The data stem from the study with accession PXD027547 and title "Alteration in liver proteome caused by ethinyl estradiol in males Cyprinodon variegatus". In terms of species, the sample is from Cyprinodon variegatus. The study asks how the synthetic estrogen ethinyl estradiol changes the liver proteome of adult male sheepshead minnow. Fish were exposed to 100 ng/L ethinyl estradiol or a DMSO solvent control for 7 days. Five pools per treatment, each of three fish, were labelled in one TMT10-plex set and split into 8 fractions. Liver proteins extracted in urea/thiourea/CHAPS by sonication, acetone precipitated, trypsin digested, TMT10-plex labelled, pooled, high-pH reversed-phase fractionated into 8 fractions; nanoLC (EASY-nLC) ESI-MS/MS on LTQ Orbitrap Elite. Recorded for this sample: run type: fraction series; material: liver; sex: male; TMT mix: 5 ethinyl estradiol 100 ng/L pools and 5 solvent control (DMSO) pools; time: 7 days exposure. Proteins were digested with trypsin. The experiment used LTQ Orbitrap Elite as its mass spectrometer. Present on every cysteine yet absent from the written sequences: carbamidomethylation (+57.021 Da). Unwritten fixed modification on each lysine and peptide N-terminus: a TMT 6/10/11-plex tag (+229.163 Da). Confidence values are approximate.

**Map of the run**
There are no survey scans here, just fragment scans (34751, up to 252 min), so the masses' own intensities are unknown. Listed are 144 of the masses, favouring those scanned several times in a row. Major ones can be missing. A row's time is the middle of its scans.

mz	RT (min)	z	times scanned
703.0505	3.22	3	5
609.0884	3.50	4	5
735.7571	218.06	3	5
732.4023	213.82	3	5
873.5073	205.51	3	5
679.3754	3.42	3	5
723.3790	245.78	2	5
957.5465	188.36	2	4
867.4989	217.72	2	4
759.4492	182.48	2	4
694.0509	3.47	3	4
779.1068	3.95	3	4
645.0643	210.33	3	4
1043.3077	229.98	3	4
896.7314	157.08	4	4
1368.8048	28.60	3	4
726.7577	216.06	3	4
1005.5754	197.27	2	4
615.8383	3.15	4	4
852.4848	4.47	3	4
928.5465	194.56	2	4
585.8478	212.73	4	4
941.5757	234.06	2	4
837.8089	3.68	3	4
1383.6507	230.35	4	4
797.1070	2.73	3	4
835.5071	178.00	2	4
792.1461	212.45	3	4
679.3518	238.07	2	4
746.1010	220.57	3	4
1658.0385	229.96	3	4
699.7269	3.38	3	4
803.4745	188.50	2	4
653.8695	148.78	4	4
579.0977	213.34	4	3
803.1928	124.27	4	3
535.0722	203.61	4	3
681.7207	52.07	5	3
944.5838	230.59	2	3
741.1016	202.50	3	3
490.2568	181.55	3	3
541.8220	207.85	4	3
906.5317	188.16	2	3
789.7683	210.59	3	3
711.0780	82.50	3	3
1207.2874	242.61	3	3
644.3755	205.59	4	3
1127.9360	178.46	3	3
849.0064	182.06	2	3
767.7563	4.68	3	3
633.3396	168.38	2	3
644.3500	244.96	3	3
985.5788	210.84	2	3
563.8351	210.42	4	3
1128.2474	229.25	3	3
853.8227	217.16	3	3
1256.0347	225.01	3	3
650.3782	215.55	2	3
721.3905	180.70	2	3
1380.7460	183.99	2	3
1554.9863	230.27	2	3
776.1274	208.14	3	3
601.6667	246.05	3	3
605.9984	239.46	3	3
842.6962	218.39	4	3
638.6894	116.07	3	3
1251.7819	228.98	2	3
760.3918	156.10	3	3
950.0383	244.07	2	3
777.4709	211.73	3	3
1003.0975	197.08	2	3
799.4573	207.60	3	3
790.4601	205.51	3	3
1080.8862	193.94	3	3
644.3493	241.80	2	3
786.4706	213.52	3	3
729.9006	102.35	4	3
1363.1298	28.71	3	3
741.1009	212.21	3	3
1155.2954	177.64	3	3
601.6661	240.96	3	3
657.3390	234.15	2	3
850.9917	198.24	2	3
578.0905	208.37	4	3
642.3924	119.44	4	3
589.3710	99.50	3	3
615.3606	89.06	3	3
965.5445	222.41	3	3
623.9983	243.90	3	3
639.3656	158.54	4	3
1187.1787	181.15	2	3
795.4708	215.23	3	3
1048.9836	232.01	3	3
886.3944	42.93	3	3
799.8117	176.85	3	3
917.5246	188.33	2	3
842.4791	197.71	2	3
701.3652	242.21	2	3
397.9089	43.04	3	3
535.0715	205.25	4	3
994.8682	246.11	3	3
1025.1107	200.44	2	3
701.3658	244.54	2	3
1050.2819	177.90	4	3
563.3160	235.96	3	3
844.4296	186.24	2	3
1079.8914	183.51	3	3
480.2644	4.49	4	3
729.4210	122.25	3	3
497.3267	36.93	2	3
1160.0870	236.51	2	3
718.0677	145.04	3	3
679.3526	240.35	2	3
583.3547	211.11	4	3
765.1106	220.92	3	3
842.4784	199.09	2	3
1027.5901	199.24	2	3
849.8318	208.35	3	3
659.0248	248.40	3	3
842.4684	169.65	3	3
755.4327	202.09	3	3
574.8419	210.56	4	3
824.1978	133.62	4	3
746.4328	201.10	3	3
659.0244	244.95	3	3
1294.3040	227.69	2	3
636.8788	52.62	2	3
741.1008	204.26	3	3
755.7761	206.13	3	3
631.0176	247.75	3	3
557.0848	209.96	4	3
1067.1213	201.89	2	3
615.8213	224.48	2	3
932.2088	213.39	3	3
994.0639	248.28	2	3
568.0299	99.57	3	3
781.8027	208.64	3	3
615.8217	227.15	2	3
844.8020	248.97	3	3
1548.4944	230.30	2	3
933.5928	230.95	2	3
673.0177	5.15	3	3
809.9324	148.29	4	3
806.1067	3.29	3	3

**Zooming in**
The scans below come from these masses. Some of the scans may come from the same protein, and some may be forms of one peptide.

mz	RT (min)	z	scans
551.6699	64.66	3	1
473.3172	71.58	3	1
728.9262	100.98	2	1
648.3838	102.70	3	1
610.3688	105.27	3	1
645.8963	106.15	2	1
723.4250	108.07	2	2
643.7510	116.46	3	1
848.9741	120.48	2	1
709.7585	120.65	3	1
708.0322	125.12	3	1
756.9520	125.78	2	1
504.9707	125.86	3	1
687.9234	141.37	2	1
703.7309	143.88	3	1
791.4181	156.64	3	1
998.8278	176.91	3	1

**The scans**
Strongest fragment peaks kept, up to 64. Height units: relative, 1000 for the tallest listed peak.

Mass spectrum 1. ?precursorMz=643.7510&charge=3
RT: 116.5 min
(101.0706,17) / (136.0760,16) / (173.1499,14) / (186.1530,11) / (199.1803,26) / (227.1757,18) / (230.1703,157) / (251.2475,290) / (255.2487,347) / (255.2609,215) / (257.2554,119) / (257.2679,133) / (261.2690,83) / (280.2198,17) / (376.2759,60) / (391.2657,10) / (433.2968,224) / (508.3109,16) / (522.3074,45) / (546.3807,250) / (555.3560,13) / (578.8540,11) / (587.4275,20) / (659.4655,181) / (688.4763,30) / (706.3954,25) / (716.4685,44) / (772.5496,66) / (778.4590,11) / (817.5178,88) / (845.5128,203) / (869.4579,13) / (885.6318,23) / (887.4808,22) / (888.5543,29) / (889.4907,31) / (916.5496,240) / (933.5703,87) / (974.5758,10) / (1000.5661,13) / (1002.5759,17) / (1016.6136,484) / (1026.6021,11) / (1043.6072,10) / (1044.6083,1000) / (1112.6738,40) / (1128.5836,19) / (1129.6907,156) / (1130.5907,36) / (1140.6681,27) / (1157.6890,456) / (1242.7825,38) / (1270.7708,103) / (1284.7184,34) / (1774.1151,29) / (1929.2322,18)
Likeliest peptide: KEEAQLIILGK
Probability correct: 0.99
Close rivals: none
Source protein: Electron transfer flavoprotein subunit beta (A0A3Q2DAM2)
Explained peaks: [(1044.6083, "b5"), (1016.6136, "a5"), (1157.6890, "b6"), (546.3807, "y3"), (916.5496, "b4"), (433.2968, "y2"), (845.5128, "b3"), (659.4655, "y4"), (230.1703, "tag ion"), (1129.6907, "a6"), (1270.7708, "b7"), (817.5178, "a3"), (772.5496, "y5"), (376.2759, "y1"), (716.4685, "b2"), (1242.7825, "a7"), (688.4763, "a2"), (888.5543, "a4"), (1140.6681, "b6-NH3"), (199.1803, "internal LI-CO"), (885.6318, "y6"), (587.4275, "b1"), (227.1757, "internal LI"), (1929.2322, "parent"), (101.0706, "Imm-Q"), (1026.6021, "b5-H2O")]

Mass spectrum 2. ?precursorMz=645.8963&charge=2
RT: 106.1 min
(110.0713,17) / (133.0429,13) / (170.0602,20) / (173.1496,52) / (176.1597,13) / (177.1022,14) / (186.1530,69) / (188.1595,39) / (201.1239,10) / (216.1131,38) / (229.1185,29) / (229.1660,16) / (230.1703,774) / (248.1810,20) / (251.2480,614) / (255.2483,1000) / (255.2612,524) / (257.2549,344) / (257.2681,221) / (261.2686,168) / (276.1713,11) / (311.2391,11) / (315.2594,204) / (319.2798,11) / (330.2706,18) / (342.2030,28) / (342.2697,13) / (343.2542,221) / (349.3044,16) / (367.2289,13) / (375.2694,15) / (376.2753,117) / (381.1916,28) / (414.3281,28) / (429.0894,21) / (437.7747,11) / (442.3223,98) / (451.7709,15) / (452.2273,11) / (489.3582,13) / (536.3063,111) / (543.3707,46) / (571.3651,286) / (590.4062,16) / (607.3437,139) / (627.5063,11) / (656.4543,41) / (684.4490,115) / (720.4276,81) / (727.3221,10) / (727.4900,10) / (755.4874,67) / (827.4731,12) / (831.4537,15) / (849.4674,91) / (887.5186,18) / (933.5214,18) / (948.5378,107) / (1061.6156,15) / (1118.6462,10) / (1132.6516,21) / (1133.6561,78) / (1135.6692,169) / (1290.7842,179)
Likeliest peptide: IVELACK
Probability correct: 0.99
Close rivals: none
Source protein: Alkylglycerone-phosphate synthase (A0A3Q2DNR7)
Explained peaks: [(230.1703, "tag ion"), (571.3651, "b3"), (343.2542, "b1"), (315.2594, "a1"), (1290.7842, "parent"), (607.3437, "y3"), (376.2753, "y1"), (684.4490, "b4"), (536.3063, "y2"), (948.5378, "y6"), (442.3223, "b2"), (849.4674, "y5"), (720.4276, "y4"), (755.4874, "b5"), (543.3707, "a3"), (656.4543, "a4"), (342.2030, "internal VEL"), (414.3281, "a2"), (831.4537, "y5-H2O"), (133.0429, "Imm-C(cam)"), (727.4900, "a5")]

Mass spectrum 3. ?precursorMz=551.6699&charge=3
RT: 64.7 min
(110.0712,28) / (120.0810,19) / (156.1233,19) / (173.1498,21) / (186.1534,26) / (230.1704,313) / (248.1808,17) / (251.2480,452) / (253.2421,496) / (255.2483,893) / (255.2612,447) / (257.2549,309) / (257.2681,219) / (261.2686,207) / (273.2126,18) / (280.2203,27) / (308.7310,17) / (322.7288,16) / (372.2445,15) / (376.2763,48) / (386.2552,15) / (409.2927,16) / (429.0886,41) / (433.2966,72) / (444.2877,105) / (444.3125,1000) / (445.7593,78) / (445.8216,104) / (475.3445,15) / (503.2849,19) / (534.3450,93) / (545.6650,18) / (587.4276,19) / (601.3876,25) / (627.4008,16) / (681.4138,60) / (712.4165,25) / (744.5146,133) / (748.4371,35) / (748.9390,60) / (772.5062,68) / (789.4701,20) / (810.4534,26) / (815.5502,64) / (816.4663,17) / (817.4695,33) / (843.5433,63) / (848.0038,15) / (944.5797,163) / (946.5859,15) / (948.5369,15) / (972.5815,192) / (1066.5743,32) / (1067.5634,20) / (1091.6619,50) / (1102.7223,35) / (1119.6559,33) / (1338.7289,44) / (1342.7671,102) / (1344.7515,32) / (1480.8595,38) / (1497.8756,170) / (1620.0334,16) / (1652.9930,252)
Likeliest peptide: KGQAEFTGK
Probability correct: 0.90
Close rivals: none
Source protein: Alkylglycerone-phosphate synthase (A0A3Q2DNR7)
Explained peaks: [(230.1704, "tag ion"), (1652.9930, "parent"), (972.5815, "b5"), (744.5146, "a3"), (534.3450, "y3"), (433.2966, "y2"), (772.5062, "b3"), (815.5502, "a4"), (843.5433, "b4"), (681.4138, "y4"), (1091.6619, "a6"), (376.2763, "y1"), (1119.6559, "b6"), (1066.5743, "y8"), (810.4534, "y5"), (120.0810, "Imm-F"), (587.4276, "b1"), (545.6650, "parent-H2O 3+"), (322.7288, "b2 2+")]

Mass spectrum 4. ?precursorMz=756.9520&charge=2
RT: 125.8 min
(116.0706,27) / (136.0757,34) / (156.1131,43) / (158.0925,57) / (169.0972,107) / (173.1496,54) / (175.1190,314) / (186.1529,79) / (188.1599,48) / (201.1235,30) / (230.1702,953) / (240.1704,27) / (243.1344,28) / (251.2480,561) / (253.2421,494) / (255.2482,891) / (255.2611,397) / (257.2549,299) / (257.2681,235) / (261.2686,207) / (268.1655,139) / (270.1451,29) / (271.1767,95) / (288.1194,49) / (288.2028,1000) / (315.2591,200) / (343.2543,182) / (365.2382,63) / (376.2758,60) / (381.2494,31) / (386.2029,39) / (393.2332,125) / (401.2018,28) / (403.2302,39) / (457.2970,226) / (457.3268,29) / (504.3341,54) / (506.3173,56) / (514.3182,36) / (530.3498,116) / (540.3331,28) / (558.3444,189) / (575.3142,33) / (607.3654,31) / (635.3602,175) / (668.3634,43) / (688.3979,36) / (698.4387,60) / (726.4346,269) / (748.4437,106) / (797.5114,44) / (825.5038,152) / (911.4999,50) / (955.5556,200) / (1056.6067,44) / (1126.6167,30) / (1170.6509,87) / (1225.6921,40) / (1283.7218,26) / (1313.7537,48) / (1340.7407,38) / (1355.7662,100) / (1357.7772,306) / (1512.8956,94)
Likeliest peptide: INTPAVLTADLR
Probability correct: 0.99
Close rivals: none
Source protein: Electron transfer flavoprotein subunit beta (A0A3Q2DAM2)
Explained peaks: [(288.2028, "y2"), (230.1702, "tag ion"), (175.1190, "y1"), (726.4346, "b5"), (457.2970, "b2"), (315.2591, "a1"), (955.5556, "y9"), (558.3444, "b3"), (343.2543, "b1"), (825.5038, "b6"), (268.1655, "internal PAV"), (530.3498, "a3"), (748.4437, "parent-NH3 2+"), (271.1767, "y2-NH3"), (1512.8956, "parent"), (1170.6509, "y11"), (698.4387, "a5"), (158.0925, "y1-NH3"), (288.1194, "internal TAD"), (797.5114, "a6"), (1056.6067, "y10"), (1225.6921, "b10"), (403.2302, "y3"), (386.2029, "y3-NH3"), (688.3979, "y6"), (575.3142, "y5"), (381.2494, "internal PAVL"), (270.1451, "internal TPA"), (540.3331, "b3-H2O"), (401.2018, "internal LTAD")]

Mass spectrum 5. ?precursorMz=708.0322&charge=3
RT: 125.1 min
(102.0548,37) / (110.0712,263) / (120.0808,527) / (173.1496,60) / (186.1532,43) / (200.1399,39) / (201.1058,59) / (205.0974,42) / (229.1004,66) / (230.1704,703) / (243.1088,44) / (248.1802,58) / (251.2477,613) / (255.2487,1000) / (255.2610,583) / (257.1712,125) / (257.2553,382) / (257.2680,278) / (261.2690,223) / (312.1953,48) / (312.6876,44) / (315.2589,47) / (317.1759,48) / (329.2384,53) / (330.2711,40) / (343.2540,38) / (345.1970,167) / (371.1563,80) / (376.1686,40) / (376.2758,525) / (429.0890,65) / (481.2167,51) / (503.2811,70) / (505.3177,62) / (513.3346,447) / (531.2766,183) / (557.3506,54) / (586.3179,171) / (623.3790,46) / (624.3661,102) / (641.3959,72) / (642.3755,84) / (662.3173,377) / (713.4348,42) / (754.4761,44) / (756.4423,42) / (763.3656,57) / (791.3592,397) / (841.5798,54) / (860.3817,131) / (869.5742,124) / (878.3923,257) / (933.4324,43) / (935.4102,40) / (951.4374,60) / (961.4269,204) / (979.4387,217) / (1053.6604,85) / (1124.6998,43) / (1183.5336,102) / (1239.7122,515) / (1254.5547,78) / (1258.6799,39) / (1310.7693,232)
Likeliest peptide: DWMESTFGANLQHK
Probability correct: 0.99
Close rivals: none
Source protein: Alkylglycerone-phosphate synthase (A0A3Q2DNR7)
Explained peaks: [(230.1704, "tag ion"), (120.0808, "Imm-F"), (376.2758, "y1"), (513.3346, "y2"), (791.3592, "b4"), (662.3173, "b3"), (110.0712, "Imm-H"), (878.3923, "b5"), (979.4387, "b6"), (961.4269, "b6-H2O"), (531.2766, "b2"), (345.1970, "b1"), (860.3817, "b5-H2O"), (257.1712, "y2 2+"), (1183.5336, "b8"), (624.3661, "y3-NH3"), (641.3959, "y3"), (503.2811, "a2"), (763.3656, "a4"), (623.3790, "y3-H2O"), (243.1088, "internal GAN"), (312.6876, "y3-NH3 2+"), (754.4761, "y4"), (102.0548, "Imm-E")]

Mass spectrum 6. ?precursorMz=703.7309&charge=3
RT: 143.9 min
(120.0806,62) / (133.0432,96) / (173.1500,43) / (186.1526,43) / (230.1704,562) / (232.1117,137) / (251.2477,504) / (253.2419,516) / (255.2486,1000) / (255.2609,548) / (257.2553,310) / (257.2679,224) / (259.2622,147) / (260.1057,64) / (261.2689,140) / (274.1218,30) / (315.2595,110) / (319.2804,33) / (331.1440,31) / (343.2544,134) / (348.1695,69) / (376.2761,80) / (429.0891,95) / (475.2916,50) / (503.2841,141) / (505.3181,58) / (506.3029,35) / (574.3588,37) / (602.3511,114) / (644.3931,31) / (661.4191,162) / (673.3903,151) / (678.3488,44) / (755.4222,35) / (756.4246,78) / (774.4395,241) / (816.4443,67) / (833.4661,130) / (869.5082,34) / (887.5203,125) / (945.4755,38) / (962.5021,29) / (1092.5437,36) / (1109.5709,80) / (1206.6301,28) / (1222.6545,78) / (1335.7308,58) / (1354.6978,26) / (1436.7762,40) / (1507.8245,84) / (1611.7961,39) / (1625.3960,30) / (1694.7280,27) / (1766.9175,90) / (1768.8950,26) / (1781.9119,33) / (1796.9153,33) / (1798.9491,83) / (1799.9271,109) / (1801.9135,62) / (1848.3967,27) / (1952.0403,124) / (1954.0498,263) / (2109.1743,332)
Likeliest peptide: LCVATLLFEGDREK
Probability correct: 0.99
Close rivals: none
Source protein: Alkylglycerone-phosphate synthase (A0A3Q2DNR7)
Explained peaks: [(230.1704, "tag ion"), (2109.1743, "parent"), (774.4395, "b5"), (661.4191, "y3"), (673.3903, "b4"), (503.2841, "b2"), (343.2544, "b1"), (833.4661, "y5"), (887.5203, "b6"), (602.3511, "b3"), (315.2595, "a1"), (133.0432, "Imm-C(cam)"), (1766.9175, "y13"), (1507.8245, "y11"), (1109.5709, "y7"), (376.2761, "y1"), (756.4246, "b5-H2O"), (1222.6545, "y8"), (816.4443, "y5-NH3"), (120.0806, "Imm-F"), (1335.7308, "y9"), (505.3181, "y2"), (475.2916, "a2"), (1436.7762, "y10"), (945.4755, "y6-NH3"), (574.3588, "a3"), (1092.5437, "y7-NH3"), (869.5082, "b6-H2O"), (331.1440, "internal CVA"), (644.3931, "y3-NH3"), (962.5021, "y6")]

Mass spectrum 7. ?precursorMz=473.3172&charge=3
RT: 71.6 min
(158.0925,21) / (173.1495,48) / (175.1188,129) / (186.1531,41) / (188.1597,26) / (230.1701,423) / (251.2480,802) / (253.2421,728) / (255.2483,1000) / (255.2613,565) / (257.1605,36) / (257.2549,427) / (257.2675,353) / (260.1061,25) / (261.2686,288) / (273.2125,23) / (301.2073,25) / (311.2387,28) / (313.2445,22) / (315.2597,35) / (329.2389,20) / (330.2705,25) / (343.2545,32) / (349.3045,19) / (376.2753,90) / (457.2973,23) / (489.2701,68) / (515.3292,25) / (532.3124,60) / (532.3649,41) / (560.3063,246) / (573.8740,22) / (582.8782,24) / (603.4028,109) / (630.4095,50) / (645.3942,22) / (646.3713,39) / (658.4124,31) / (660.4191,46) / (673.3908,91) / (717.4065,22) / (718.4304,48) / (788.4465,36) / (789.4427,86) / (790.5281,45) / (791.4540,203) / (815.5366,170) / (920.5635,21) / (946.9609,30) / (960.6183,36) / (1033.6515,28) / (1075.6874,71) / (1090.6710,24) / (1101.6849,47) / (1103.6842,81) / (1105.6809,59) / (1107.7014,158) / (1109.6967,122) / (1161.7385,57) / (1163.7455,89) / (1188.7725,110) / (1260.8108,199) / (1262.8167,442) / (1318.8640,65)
Likeliest peptide: LKDAGKV
Probability correct: 0.70
Close rivals: none
Source protein: Electron transfer flavoprotein subunit beta (A0A3Q2DAM2), if the peptide is right
Explained peaks: [(230.1701, "tag ion"), (815.5366, "b3"), (603.4028, "y4"), (1075.6874, "y6"), (718.4304, "y5"), (532.3649, "y3"), (315.2597, "a1"), (343.2545, "b1")]
Likely also present: AMGAIVR (2+), giving y1 175.1188, b3 489.2701, y5 515.3292, b4 560.3063, y6 646.3713, b5 673.3908

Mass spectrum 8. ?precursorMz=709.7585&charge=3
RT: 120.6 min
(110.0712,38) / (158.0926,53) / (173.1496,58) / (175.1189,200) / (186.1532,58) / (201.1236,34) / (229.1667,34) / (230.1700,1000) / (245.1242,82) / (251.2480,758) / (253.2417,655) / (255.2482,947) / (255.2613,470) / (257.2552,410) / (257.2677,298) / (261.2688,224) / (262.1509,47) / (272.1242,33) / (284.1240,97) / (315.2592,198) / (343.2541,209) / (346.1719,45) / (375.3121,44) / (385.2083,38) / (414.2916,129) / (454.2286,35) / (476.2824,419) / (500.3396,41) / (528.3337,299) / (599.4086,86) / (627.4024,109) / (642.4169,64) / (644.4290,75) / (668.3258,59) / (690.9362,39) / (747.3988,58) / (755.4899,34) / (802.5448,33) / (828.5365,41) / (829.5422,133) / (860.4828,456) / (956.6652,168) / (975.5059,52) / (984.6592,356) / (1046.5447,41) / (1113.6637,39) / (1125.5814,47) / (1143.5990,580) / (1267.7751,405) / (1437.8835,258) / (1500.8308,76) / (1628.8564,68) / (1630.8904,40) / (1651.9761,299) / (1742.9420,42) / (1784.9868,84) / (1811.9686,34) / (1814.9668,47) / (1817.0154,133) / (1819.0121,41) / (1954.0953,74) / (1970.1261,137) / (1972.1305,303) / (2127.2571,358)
Likeliest peptide: IANVKPADLGVDLTSR
Probability correct: 0.99
Close rivals: none
Source protein: Electron transfer flavoprotein subunit beta (A0A3Q2DAM2)
Explained peaks: [(230.1700, "tag ion"), (1143.5990, "y11"), (860.4828, "y8"), (476.2824, "y4"), (1267.7751, "b8"), (2127.2571, "parent"), (984.6592, "b5"), (528.3337, "b3"), (1651.9761, "b12"), (1437.8835, "b10"), (343.2541, "b1"), (175.1189, "y1"), (315.2592, "a1"), (956.6652, "a5"), (414.2916, "b2"), (627.4024, "b4"), (284.1240, "internal PAD"), (599.4086, "a4"), (245.1242, "y2-NH3"), (642.4169, "internal ANVK"), (747.3988, "y7"), (158.0926, "y1-NH3"), (975.5059, "y9"), (1125.5814, "y11-H2O"), (262.1509, "y2"), (346.1719, "y3-NH3"), (500.3396, "a3"), (1046.5447, "y10"), (690.9362, "b9 2+"), (385.2083, "internal DLGV"), (454.2286, "internal PADLG"), (272.1242, "internal GVD")]

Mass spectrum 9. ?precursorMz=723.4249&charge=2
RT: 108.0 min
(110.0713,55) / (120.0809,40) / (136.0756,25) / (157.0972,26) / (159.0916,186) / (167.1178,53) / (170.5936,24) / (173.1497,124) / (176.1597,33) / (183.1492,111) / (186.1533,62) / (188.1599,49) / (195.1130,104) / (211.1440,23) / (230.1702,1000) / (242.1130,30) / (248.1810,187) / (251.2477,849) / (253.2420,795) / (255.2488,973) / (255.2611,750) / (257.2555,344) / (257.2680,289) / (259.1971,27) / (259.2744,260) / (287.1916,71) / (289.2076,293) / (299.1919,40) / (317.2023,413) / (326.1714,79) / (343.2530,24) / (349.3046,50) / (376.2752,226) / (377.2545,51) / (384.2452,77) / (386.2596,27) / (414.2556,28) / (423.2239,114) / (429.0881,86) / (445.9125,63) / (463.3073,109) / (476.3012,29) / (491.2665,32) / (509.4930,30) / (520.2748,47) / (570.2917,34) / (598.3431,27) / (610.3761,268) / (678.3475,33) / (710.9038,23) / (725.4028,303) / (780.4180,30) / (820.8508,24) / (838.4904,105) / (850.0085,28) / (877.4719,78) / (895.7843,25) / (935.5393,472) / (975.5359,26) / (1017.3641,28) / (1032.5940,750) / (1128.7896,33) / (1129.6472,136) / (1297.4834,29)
Likeliest peptide: SPPPIDFSK
Probability correct: 0.99
Close rivals: none
Source protein: LRP chaperone MESD (A0A3Q2D674)
Explained peaks: [(230.1702, "tag ion"), (1032.5940, "y7"), (935.5393, "y6"), (317.2023, "b1"), (725.4028, "y4"), (289.2076, "a1"), (610.3761, "y3"), (376.2752, "y1"), (1129.6472, "y8"), (423.2239, "internal PPID"), (463.3073, "y2"), (838.4904, "y5"), (326.1714, "internal PID"), (520.2748, "internal PPPID"), (120.0809, "Imm-F"), (570.2917, "internal PPIDF"), (414.2556, "b2"), (386.2596, "a2")]

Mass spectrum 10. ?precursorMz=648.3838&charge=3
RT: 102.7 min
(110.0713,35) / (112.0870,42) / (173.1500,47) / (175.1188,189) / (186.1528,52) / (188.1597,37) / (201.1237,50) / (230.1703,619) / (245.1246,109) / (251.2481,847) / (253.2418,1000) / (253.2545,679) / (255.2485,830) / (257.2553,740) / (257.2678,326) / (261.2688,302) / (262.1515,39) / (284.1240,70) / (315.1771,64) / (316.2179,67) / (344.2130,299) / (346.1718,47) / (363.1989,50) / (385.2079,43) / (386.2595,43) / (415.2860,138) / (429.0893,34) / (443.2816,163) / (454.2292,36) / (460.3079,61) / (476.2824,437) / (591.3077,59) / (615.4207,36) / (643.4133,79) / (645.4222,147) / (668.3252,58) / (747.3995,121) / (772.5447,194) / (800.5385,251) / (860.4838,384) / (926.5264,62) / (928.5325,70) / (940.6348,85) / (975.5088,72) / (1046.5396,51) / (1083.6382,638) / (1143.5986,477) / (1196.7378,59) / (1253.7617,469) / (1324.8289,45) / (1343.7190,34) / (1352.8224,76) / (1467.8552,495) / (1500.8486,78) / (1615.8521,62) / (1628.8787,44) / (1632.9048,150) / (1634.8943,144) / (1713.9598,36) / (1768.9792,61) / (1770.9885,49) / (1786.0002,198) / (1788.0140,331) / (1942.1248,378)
Against scan 8, the neutral mass is about 184.12 Da lighter. Shared peaks include that scan's y1, y2, y4, y7, y8, y9, y10 and y11. Shifted by that mass: that scan's b3 to 344.2130 (b1 here), b4 to 443.2816 (b2 here), b5 to 800.5385 (b3 here), b10 to 1253.7617 (b8 here), b12 to 1467.8552 (b10 here).
Likeliest peptide: NVKPADLGVDLTSR
Probability correct: 0.99
Close rivals: none
Source protein: Electron transfer flavoprotein subunit beta (A0A3Q2DAM2)
Explained peaks: [(230.1703, "tag ion"), (1467.8552, "b10"), (1143.5986, "y11"), (1253.7617, "b8"), (476.2824, "y4"), (860.4838, "y8"), (344.2130, "b1"), (800.5385, "b3"), (772.5447, "a3"), (175.1188, "y1"), (443.2816, "b2"), (415.2860, "a2"), (747.3995, "y7"), (245.1246, "y2-NH3"), (1500.8486, "y12"), (1352.8224, "b9"), (975.5088, "y9"), (284.1240, "internal PAD"), (316.2179, "a1"), (591.3077, "y5"), (1196.7378, "b7"), (1046.5396, "y10"), (363.1989, "y3"), (346.1718, "y3-NH3"), (1324.8289, "a9"), (385.2079, "internal DLGV"), (112.0870, "Imm-R-NH3"), (262.1515, "y2"), (454.2292, "internal PADLG")]

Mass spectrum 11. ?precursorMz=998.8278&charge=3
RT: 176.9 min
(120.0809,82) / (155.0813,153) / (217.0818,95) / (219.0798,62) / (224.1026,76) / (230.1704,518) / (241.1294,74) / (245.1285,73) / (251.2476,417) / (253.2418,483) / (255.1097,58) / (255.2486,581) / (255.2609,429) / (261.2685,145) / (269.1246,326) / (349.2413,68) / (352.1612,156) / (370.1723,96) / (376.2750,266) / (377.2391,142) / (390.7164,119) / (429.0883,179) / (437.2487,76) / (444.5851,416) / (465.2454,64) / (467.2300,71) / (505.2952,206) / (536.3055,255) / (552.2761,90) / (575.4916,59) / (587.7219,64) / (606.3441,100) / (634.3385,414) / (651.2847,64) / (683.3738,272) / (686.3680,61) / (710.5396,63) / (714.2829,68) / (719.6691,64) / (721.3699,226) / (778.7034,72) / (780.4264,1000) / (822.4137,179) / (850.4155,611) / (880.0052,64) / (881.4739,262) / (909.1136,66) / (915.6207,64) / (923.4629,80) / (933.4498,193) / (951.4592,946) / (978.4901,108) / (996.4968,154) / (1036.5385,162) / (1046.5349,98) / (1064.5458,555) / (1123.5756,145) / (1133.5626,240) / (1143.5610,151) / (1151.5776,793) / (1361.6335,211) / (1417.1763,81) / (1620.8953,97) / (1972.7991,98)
Likeliest peptide: FQESETLSPGNTLSMFDTPFCK
Probability correct: 0.99
Close rivals: none
Source protein: omega-amidase (A0A3Q2FXU1)
Explained peaks: [(780.4264, "y4"), (951.4592, "b6"), (1151.5776, "b8"), (850.4155, "b5"), (1064.5458, "b7"), (230.1704, "tag ion"), (634.3385, "b3"), (269.1246, "internal PGN"), (683.3738, "y3"), (376.2750, "y1"), (881.4739, "y5"), (536.3055, "y2"), (1133.5626, "b8-H2O"), (721.3699, "b4"), (1361.6335, "y9"), (505.2952, "b2"), (933.4498, "b6-H2O"), (822.4137, "a5"), (996.4968, "y6"), (155.0813, "internal PG"), (1143.5610, "y7"), (1123.5756, "a8"), (377.2391, "b1"), (390.7164, "y4 2+"), (978.4901, "y6-H2O"), (606.3441, "a3"), (1046.5349, "b7-H2O"), (370.1723, "internal PGNT"), (217.0818, "internal ES"), (120.0809, "Imm-F"), (923.4629, "a6"), (245.1285, "internal PF"), (349.2413, "a1"), (219.0798, "internal SM")]

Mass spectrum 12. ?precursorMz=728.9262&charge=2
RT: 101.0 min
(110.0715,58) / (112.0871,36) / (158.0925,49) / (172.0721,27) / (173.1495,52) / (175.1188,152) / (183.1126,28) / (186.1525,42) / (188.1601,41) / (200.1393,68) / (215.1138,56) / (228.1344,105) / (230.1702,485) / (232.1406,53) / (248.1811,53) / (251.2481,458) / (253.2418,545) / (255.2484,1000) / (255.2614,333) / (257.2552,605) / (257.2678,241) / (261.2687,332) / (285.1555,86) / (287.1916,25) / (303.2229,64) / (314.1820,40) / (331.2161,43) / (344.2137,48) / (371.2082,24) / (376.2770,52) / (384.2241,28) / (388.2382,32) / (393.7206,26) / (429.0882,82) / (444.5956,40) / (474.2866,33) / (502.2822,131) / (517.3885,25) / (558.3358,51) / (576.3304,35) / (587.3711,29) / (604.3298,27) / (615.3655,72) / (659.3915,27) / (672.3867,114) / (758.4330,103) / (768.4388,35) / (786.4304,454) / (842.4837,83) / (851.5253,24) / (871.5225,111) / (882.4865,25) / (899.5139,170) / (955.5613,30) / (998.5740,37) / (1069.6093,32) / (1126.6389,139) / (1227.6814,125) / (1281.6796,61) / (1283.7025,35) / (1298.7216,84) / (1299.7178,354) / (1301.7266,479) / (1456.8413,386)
Likeliest peptide: TGNLGNIVQVGR
Probability correct: 0.99
Close rivals: none
Source protein: Large ribosomal subunit protein eL22 (A0A3Q2GKV8)
Explained peaks: [(230.1702, "tag ion"), (786.4304, "b6"), (1456.8413, "parent"), (899.5139, "b7"), (175.1188, "y1"), (1126.6389, "b9"), (502.2822, "b3"), (672.3867, "b5"), (871.5225, "a7"), (758.4330, "a6"), (285.1555, "internal GNL"), (842.4837, "y8"), (615.3655, "b4"), (303.2229, "a1"), (215.1138, "y2-NH3"), (232.1406, "y2"), (558.3358, "y5"), (158.0925, "y1-NH3"), (331.2161, "b1"), (314.1820, "y3-NH3"), (998.5740, "b8"), (112.0871, "Imm-R-NH3"), (768.4388, "y7-NH3"), (474.2866, "a3"), (1069.6093, "y10"), (388.2382, "b2"), (955.5613, "y9"), (587.3711, "a4"), (384.2241, "internal GNIV"), (882.4865, "b7-NH3")]

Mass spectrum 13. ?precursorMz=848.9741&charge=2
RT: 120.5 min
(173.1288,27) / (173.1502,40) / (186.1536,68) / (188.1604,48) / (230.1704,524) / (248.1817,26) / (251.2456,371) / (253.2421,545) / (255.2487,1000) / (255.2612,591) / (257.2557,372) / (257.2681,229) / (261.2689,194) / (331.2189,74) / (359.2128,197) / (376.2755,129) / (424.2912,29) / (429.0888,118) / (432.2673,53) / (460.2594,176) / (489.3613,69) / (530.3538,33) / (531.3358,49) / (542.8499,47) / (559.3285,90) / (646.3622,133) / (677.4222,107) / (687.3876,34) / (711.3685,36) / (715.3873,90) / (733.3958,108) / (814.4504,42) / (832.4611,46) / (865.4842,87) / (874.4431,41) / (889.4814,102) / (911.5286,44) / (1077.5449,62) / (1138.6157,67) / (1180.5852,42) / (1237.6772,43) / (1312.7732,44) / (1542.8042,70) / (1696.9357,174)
Likeliest peptide: ETVSSVGMGMLK
Probability correct: 0.99
Close rivals: none
Source protein: Alkylglycerone-phosphate synthase (A0A3Q2DNR7)
Explained peaks: [(230.1704, "tag ion"), (359.2128, "b1"), (460.2594, "b2"), (1696.9357, "parent"), (646.3622, "b4"), (376.2755, "y1"), (733.3958, "b5"), (677.4222, "y4"), (889.4814, "b7"), (559.3285, "b3"), (715.3873, "b5-H2O"), (865.4842, "y6"), (331.2189, "a1"), (489.3613, "y2"), (1138.6157, "y9"), (1077.5449, "b9"), (432.2673, "a2"), (531.3358, "a3"), (832.4611, "b6"), (1237.6772, "y10"), (814.4504, "b6-H2O")]

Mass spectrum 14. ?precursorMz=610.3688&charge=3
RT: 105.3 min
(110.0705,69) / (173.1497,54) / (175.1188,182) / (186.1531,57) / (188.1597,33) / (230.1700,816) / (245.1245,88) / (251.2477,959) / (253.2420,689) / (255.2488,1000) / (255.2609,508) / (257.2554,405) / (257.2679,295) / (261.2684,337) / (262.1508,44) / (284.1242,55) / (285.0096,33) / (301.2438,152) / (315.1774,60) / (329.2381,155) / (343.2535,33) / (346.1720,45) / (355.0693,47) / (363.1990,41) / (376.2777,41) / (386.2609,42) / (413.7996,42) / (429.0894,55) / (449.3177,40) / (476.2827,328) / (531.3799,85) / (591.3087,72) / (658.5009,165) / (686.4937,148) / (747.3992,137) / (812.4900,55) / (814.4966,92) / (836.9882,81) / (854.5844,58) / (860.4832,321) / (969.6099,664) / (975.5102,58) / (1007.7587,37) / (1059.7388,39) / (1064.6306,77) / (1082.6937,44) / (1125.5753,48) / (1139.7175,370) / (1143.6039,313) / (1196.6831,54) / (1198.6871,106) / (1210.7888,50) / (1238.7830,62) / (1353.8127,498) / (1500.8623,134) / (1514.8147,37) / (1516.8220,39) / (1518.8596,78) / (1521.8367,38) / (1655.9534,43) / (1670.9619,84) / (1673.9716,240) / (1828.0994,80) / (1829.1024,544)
Against scan 10, this peptide measures about 114.04 Da lighter. The peaks in common include that scan's y3, y4, y5, y7, y8, y9, y11 and y12. Shifted by that mass: that scan's b2 to 329.2381 (b1 here), b3 to 686.4937 (b2 here), b7 to 1082.6937 (b6 here), b8 to 1139.7175 (b7 here), b9 to 1238.7830 (b8 here).
Likeliest peptide: VKPADLGVDLTSR
Probability correct: 0.99
Close rivals: none
Source protein: Electron transfer flavoprotein subunit beta (A0A3Q2DAM2)
Explained peaks: [(230.1700, "tag ion"), (969.6099, "b5"), (1353.8127, "b9"), (1139.7175, "b7"), (476.2827, "y4"), (860.4832, "y8"), (1143.6039, "y11"), (175.1188, "y1"), (658.5009, "a2"), (329.2381, "b1"), (301.2438, "a1"), (686.4937, "b2"), (747.3992, "y7"), (1500.8623, "y12"), (245.1245, "y2-NH3"), (591.3087, "y5"), (1238.7830, "b8"), (854.5844, "b4"), (975.5102, "y9"), (284.1242, "internal PAD"), (1210.7888, "a8"), (346.1720, "y3-NH3"), (262.1508, "y2"), (1082.6937, "b6"), (363.1990, "y3")]

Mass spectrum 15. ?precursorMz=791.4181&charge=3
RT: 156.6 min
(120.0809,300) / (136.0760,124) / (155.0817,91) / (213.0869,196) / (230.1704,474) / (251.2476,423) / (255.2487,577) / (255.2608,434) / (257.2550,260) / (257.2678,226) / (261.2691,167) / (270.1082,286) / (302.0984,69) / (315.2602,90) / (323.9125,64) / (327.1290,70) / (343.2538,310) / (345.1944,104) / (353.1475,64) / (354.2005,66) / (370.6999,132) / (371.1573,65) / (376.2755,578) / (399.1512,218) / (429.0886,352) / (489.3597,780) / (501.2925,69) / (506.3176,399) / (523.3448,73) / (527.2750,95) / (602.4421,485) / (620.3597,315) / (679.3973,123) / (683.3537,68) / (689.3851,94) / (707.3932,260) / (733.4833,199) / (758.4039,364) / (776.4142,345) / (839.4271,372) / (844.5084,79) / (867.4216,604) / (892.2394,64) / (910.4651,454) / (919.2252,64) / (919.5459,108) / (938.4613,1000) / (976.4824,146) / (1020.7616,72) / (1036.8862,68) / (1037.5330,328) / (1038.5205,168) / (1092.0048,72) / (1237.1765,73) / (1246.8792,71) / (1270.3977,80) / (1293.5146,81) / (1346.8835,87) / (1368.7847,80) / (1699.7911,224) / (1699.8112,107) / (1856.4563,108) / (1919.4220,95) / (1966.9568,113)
Likeliest peptide: LYNSCAVFGPDGEMILK
Probability correct: 0.99
Close rivals: none
Source protein: omega-amidase (A0A3Q2FXU1)
Explained peaks: [(938.4613, "b6"), (489.3597, "y2"), (867.4216, "b5"), (376.2755, "y1"), (602.4421, "y3"), (230.1704, "tag ion"), (910.4651, "a6"), (506.3176, "b2"), (839.4271, "a5"), (1037.5330, "b7"), (620.3597, "b3"), (343.2538, "b1"), (120.0809, "Imm-F"), (270.1082, "internal GPD"), (707.3932, "b4"), (399.1512, "internal PDGE"), (733.4833, "y4"), (213.0869, "internal PD"), (136.0760, "Imm-Y"), (679.3973, "a4"), (919.5459, "y6"), (689.3851, "b4-H2O"), (155.0817, "internal GP"), (315.2602, "a1"), (844.5084, "y5-H2O"), (327.1290, "internal GPDG"), (302.0984, "internal DGE")]

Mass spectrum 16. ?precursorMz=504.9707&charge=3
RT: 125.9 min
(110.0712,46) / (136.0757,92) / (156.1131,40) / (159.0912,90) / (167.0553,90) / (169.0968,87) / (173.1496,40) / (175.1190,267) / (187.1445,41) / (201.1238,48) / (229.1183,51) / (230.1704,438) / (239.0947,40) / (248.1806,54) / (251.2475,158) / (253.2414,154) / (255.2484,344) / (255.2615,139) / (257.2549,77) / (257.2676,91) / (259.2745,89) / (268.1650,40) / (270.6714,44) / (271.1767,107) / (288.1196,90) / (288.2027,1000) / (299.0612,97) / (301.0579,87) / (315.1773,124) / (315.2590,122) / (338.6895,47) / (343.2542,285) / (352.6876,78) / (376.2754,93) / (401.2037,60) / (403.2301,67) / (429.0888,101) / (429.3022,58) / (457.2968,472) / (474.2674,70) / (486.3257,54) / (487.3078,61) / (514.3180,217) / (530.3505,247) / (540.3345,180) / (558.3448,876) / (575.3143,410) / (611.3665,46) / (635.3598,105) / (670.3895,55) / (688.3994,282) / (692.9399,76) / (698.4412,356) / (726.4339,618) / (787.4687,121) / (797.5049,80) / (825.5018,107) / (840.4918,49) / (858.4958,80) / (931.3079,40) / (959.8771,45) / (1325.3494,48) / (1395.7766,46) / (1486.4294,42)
The same neutral mass as scan 4, in a different charge state and at about the same time. The peaks in common include scan 4's b3, b5, b6, y1, y2, y3, y5 and y6.
Likeliest peptide: INTPAVLTADLR
Probability correct: 0.99
Close rivals: none
Source protein: Electron transfer flavoprotein subunit beta (A0A3Q2DAM2)
Explained peaks: [(288.2027, "y2"), (558.3448, "b3"), (726.4339, "b5"), (457.2968, "b2"), (230.1704, "tag ion"), (575.3143, "y5"), (698.4412, "a5"), (343.2542, "b1"), (688.3994, "y6"), (175.1190, "y1"), (530.3505, "a3"), (540.3345, "b3-H2O"), (315.2590, "a1"), (787.4687, "y7"), (271.1767, "y2-NH3"), (825.5018, "b6"), (288.1196, "internal TAD"), (169.0968, "internal PA"), (858.4958, "y8"), (797.5049, "a6"), (474.2674, "y4"), (403.2301, "y3"), (401.2037, "internal LTAD"), (429.3022, "a2"), (670.3895, "y6-H2O"), (229.1183, "internal DL"), (840.4918, "y8-H2O"), (201.1238, "internal DL-CO"), (268.1650, "internal PAV")]

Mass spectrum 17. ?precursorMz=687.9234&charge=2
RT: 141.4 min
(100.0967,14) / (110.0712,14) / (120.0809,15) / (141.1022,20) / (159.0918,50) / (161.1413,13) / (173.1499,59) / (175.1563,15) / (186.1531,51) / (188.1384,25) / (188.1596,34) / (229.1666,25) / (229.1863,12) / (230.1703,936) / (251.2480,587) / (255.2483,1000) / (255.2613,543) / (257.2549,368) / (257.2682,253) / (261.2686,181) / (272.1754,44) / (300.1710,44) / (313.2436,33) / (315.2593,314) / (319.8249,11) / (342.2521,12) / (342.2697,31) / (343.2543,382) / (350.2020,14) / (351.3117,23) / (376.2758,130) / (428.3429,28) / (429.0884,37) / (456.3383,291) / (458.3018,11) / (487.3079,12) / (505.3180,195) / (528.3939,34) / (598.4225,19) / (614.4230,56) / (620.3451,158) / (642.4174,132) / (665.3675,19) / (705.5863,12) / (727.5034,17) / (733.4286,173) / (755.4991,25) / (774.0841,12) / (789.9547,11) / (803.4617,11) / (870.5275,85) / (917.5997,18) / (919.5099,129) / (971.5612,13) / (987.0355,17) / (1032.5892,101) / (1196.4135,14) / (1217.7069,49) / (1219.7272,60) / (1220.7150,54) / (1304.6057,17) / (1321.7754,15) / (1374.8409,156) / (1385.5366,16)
Likeliest peptide: ILWIDEK
Probability correct: 0.99
Close rivals: none
Source protein: Alkylglycerone-phosphate synthase (A0A3Q2DNR7)
Explained peaks: [(230.1703, "tag ion"), (343.2543, "b1"), (315.2593, "a1"), (456.3383, "b2"), (505.3180, "y2"), (733.4286, "y4"), (620.3451, "y3"), (1374.8409, "parent"), (642.4174, "b3"), (376.2758, "y1"), (919.5099, "y5"), (1032.5892, "y6"), (870.5275, "b5"), (614.4230, "a3"), (159.0918, "Imm-W"), (428.3429, "a2"), (755.4991, "b4"), (727.5034, "a4"), (487.3079, "y2-H2O")]

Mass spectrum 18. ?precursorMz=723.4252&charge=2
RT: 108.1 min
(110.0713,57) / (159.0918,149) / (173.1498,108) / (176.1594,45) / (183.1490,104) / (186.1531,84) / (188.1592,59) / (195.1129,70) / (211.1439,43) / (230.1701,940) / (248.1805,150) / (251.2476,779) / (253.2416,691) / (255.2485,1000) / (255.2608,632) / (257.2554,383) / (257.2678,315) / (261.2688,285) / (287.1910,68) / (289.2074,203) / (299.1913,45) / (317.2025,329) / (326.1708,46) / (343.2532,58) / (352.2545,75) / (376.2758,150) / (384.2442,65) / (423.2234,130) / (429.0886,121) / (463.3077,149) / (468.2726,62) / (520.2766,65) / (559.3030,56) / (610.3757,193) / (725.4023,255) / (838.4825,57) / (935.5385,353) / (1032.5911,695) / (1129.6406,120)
The same precursor as scan 9 and at about the same time. The peaks in common include that scan's y1, y2, y3, y4, y5, y6, y7 and y8.
Likeliest peptide: SPPPIDFSK
Probability correct: 0.99
Close rivals: none
Source protein: LRP chaperone MESD (A0A3Q2D674)
Explained peaks: [(230.1701, "tag ion"), (1032.5911, "y7"), (935.5385, "y6"), (317.2025, "b1"), (725.4023, "y4"), (289.2074, "a1"), (610.3757, "y3"), (376.2758, "y1"), (463.3077, "y2"), (423.2234, "internal PPID"), (1129.6406, "y8"), (520.2766, "internal PPPID"), (468.2726, "y6 2+"), (838.4825, "y5"), (326.1708, "internal PID")]

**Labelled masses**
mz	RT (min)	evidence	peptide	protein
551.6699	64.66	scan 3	KGQAEFTGK	Alkylglycerone-phosphate synthase (A0A3Q2DNR7)
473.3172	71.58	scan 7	LKDAGKV (uncertain)	Electron transfer flavoprotein subunit beta (A0A3Q2DAM2), if the peptide is right
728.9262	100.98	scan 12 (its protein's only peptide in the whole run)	TGNLGNIVQVGR	Large ribosomal subunit protein eL22 (A0A3Q2GKV8) (rests on one peptide)
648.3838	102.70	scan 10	NVKPADLGVDLTSR	Electron transfer flavoprotein subunit beta (A0A3Q2DAM2)
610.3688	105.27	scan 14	VKPADLGVDLTSR	Electron transfer flavoprotein subunit beta (A0A3Q2DAM2)
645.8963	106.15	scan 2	IVELACK	Alkylglycerone-phosphate synthase (A0A3Q2DNR7)
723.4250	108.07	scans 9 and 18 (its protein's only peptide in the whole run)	SPPPIDFSK	LRP chaperone MESD (A0A3Q2D674) (rests on one peptide)
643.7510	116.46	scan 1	KEEAQLIILGK	Electron transfer flavoprotein subunit beta (A0A3Q2DAM2)
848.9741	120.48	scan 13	ETVSSVGMGMLK	Alkylglycerone-phosphate synthase (A0A3Q2DNR7)
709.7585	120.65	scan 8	IANVKPADLGVDLTSR	Electron transfer flavoprotein subunit beta (A0A3Q2DAM2)
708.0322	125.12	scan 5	DWMESTFGANLQHK	Alkylglycerone-phosphate synthase (A0A3Q2DNR7)
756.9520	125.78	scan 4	INTPAVLTADLR	Electron transfer flavoprotein subunit beta (A0A3Q2DAM2)
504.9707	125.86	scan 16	INTPAVLTADLR	Electron transfer flavoprotein subunit beta (A0A3Q2DAM2)
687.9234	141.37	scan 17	ILWIDEK	Alkylglycerone-phosphate synthase (A0A3Q2DNR7)
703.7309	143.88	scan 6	LCVATLLFEGDREK	Alkylglycerone-phosphate synthase (A0A3Q2DNR7)
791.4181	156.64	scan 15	LYNSCAVFGPDGEMILK	omega-amidase (A0A3Q2FXU1)
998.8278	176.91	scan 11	FQESETLSPGNTLSMFDTPFCK	omega-amidase (A0A3Q2FXU1)

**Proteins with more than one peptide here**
- Scans 1, 4, 8, 10, 14 and 16: 5 peptides of Electron transfer flavoprotein subunit beta (A0A3Q2DAM2). These scans cover residues 113-123, 174-185 and 205-220 of its 254 residues. Scan 7 may belong here too.
- Scans 2, 3, 5, 6, 13 and 17: 6 peptides of Alkylglycerone-phosphate synthase (A0A3Q2DNR7). These scans cover residues 84-92, 106-119, 197-203, 242-248, 439-452 and 605-616 of its 634 residues.
- Scans 11 and 15: 2 peptides of omega-amidase (A0A3Q2FXU1). These scans cover residues 100-116 and 133-154 of its 283 residues.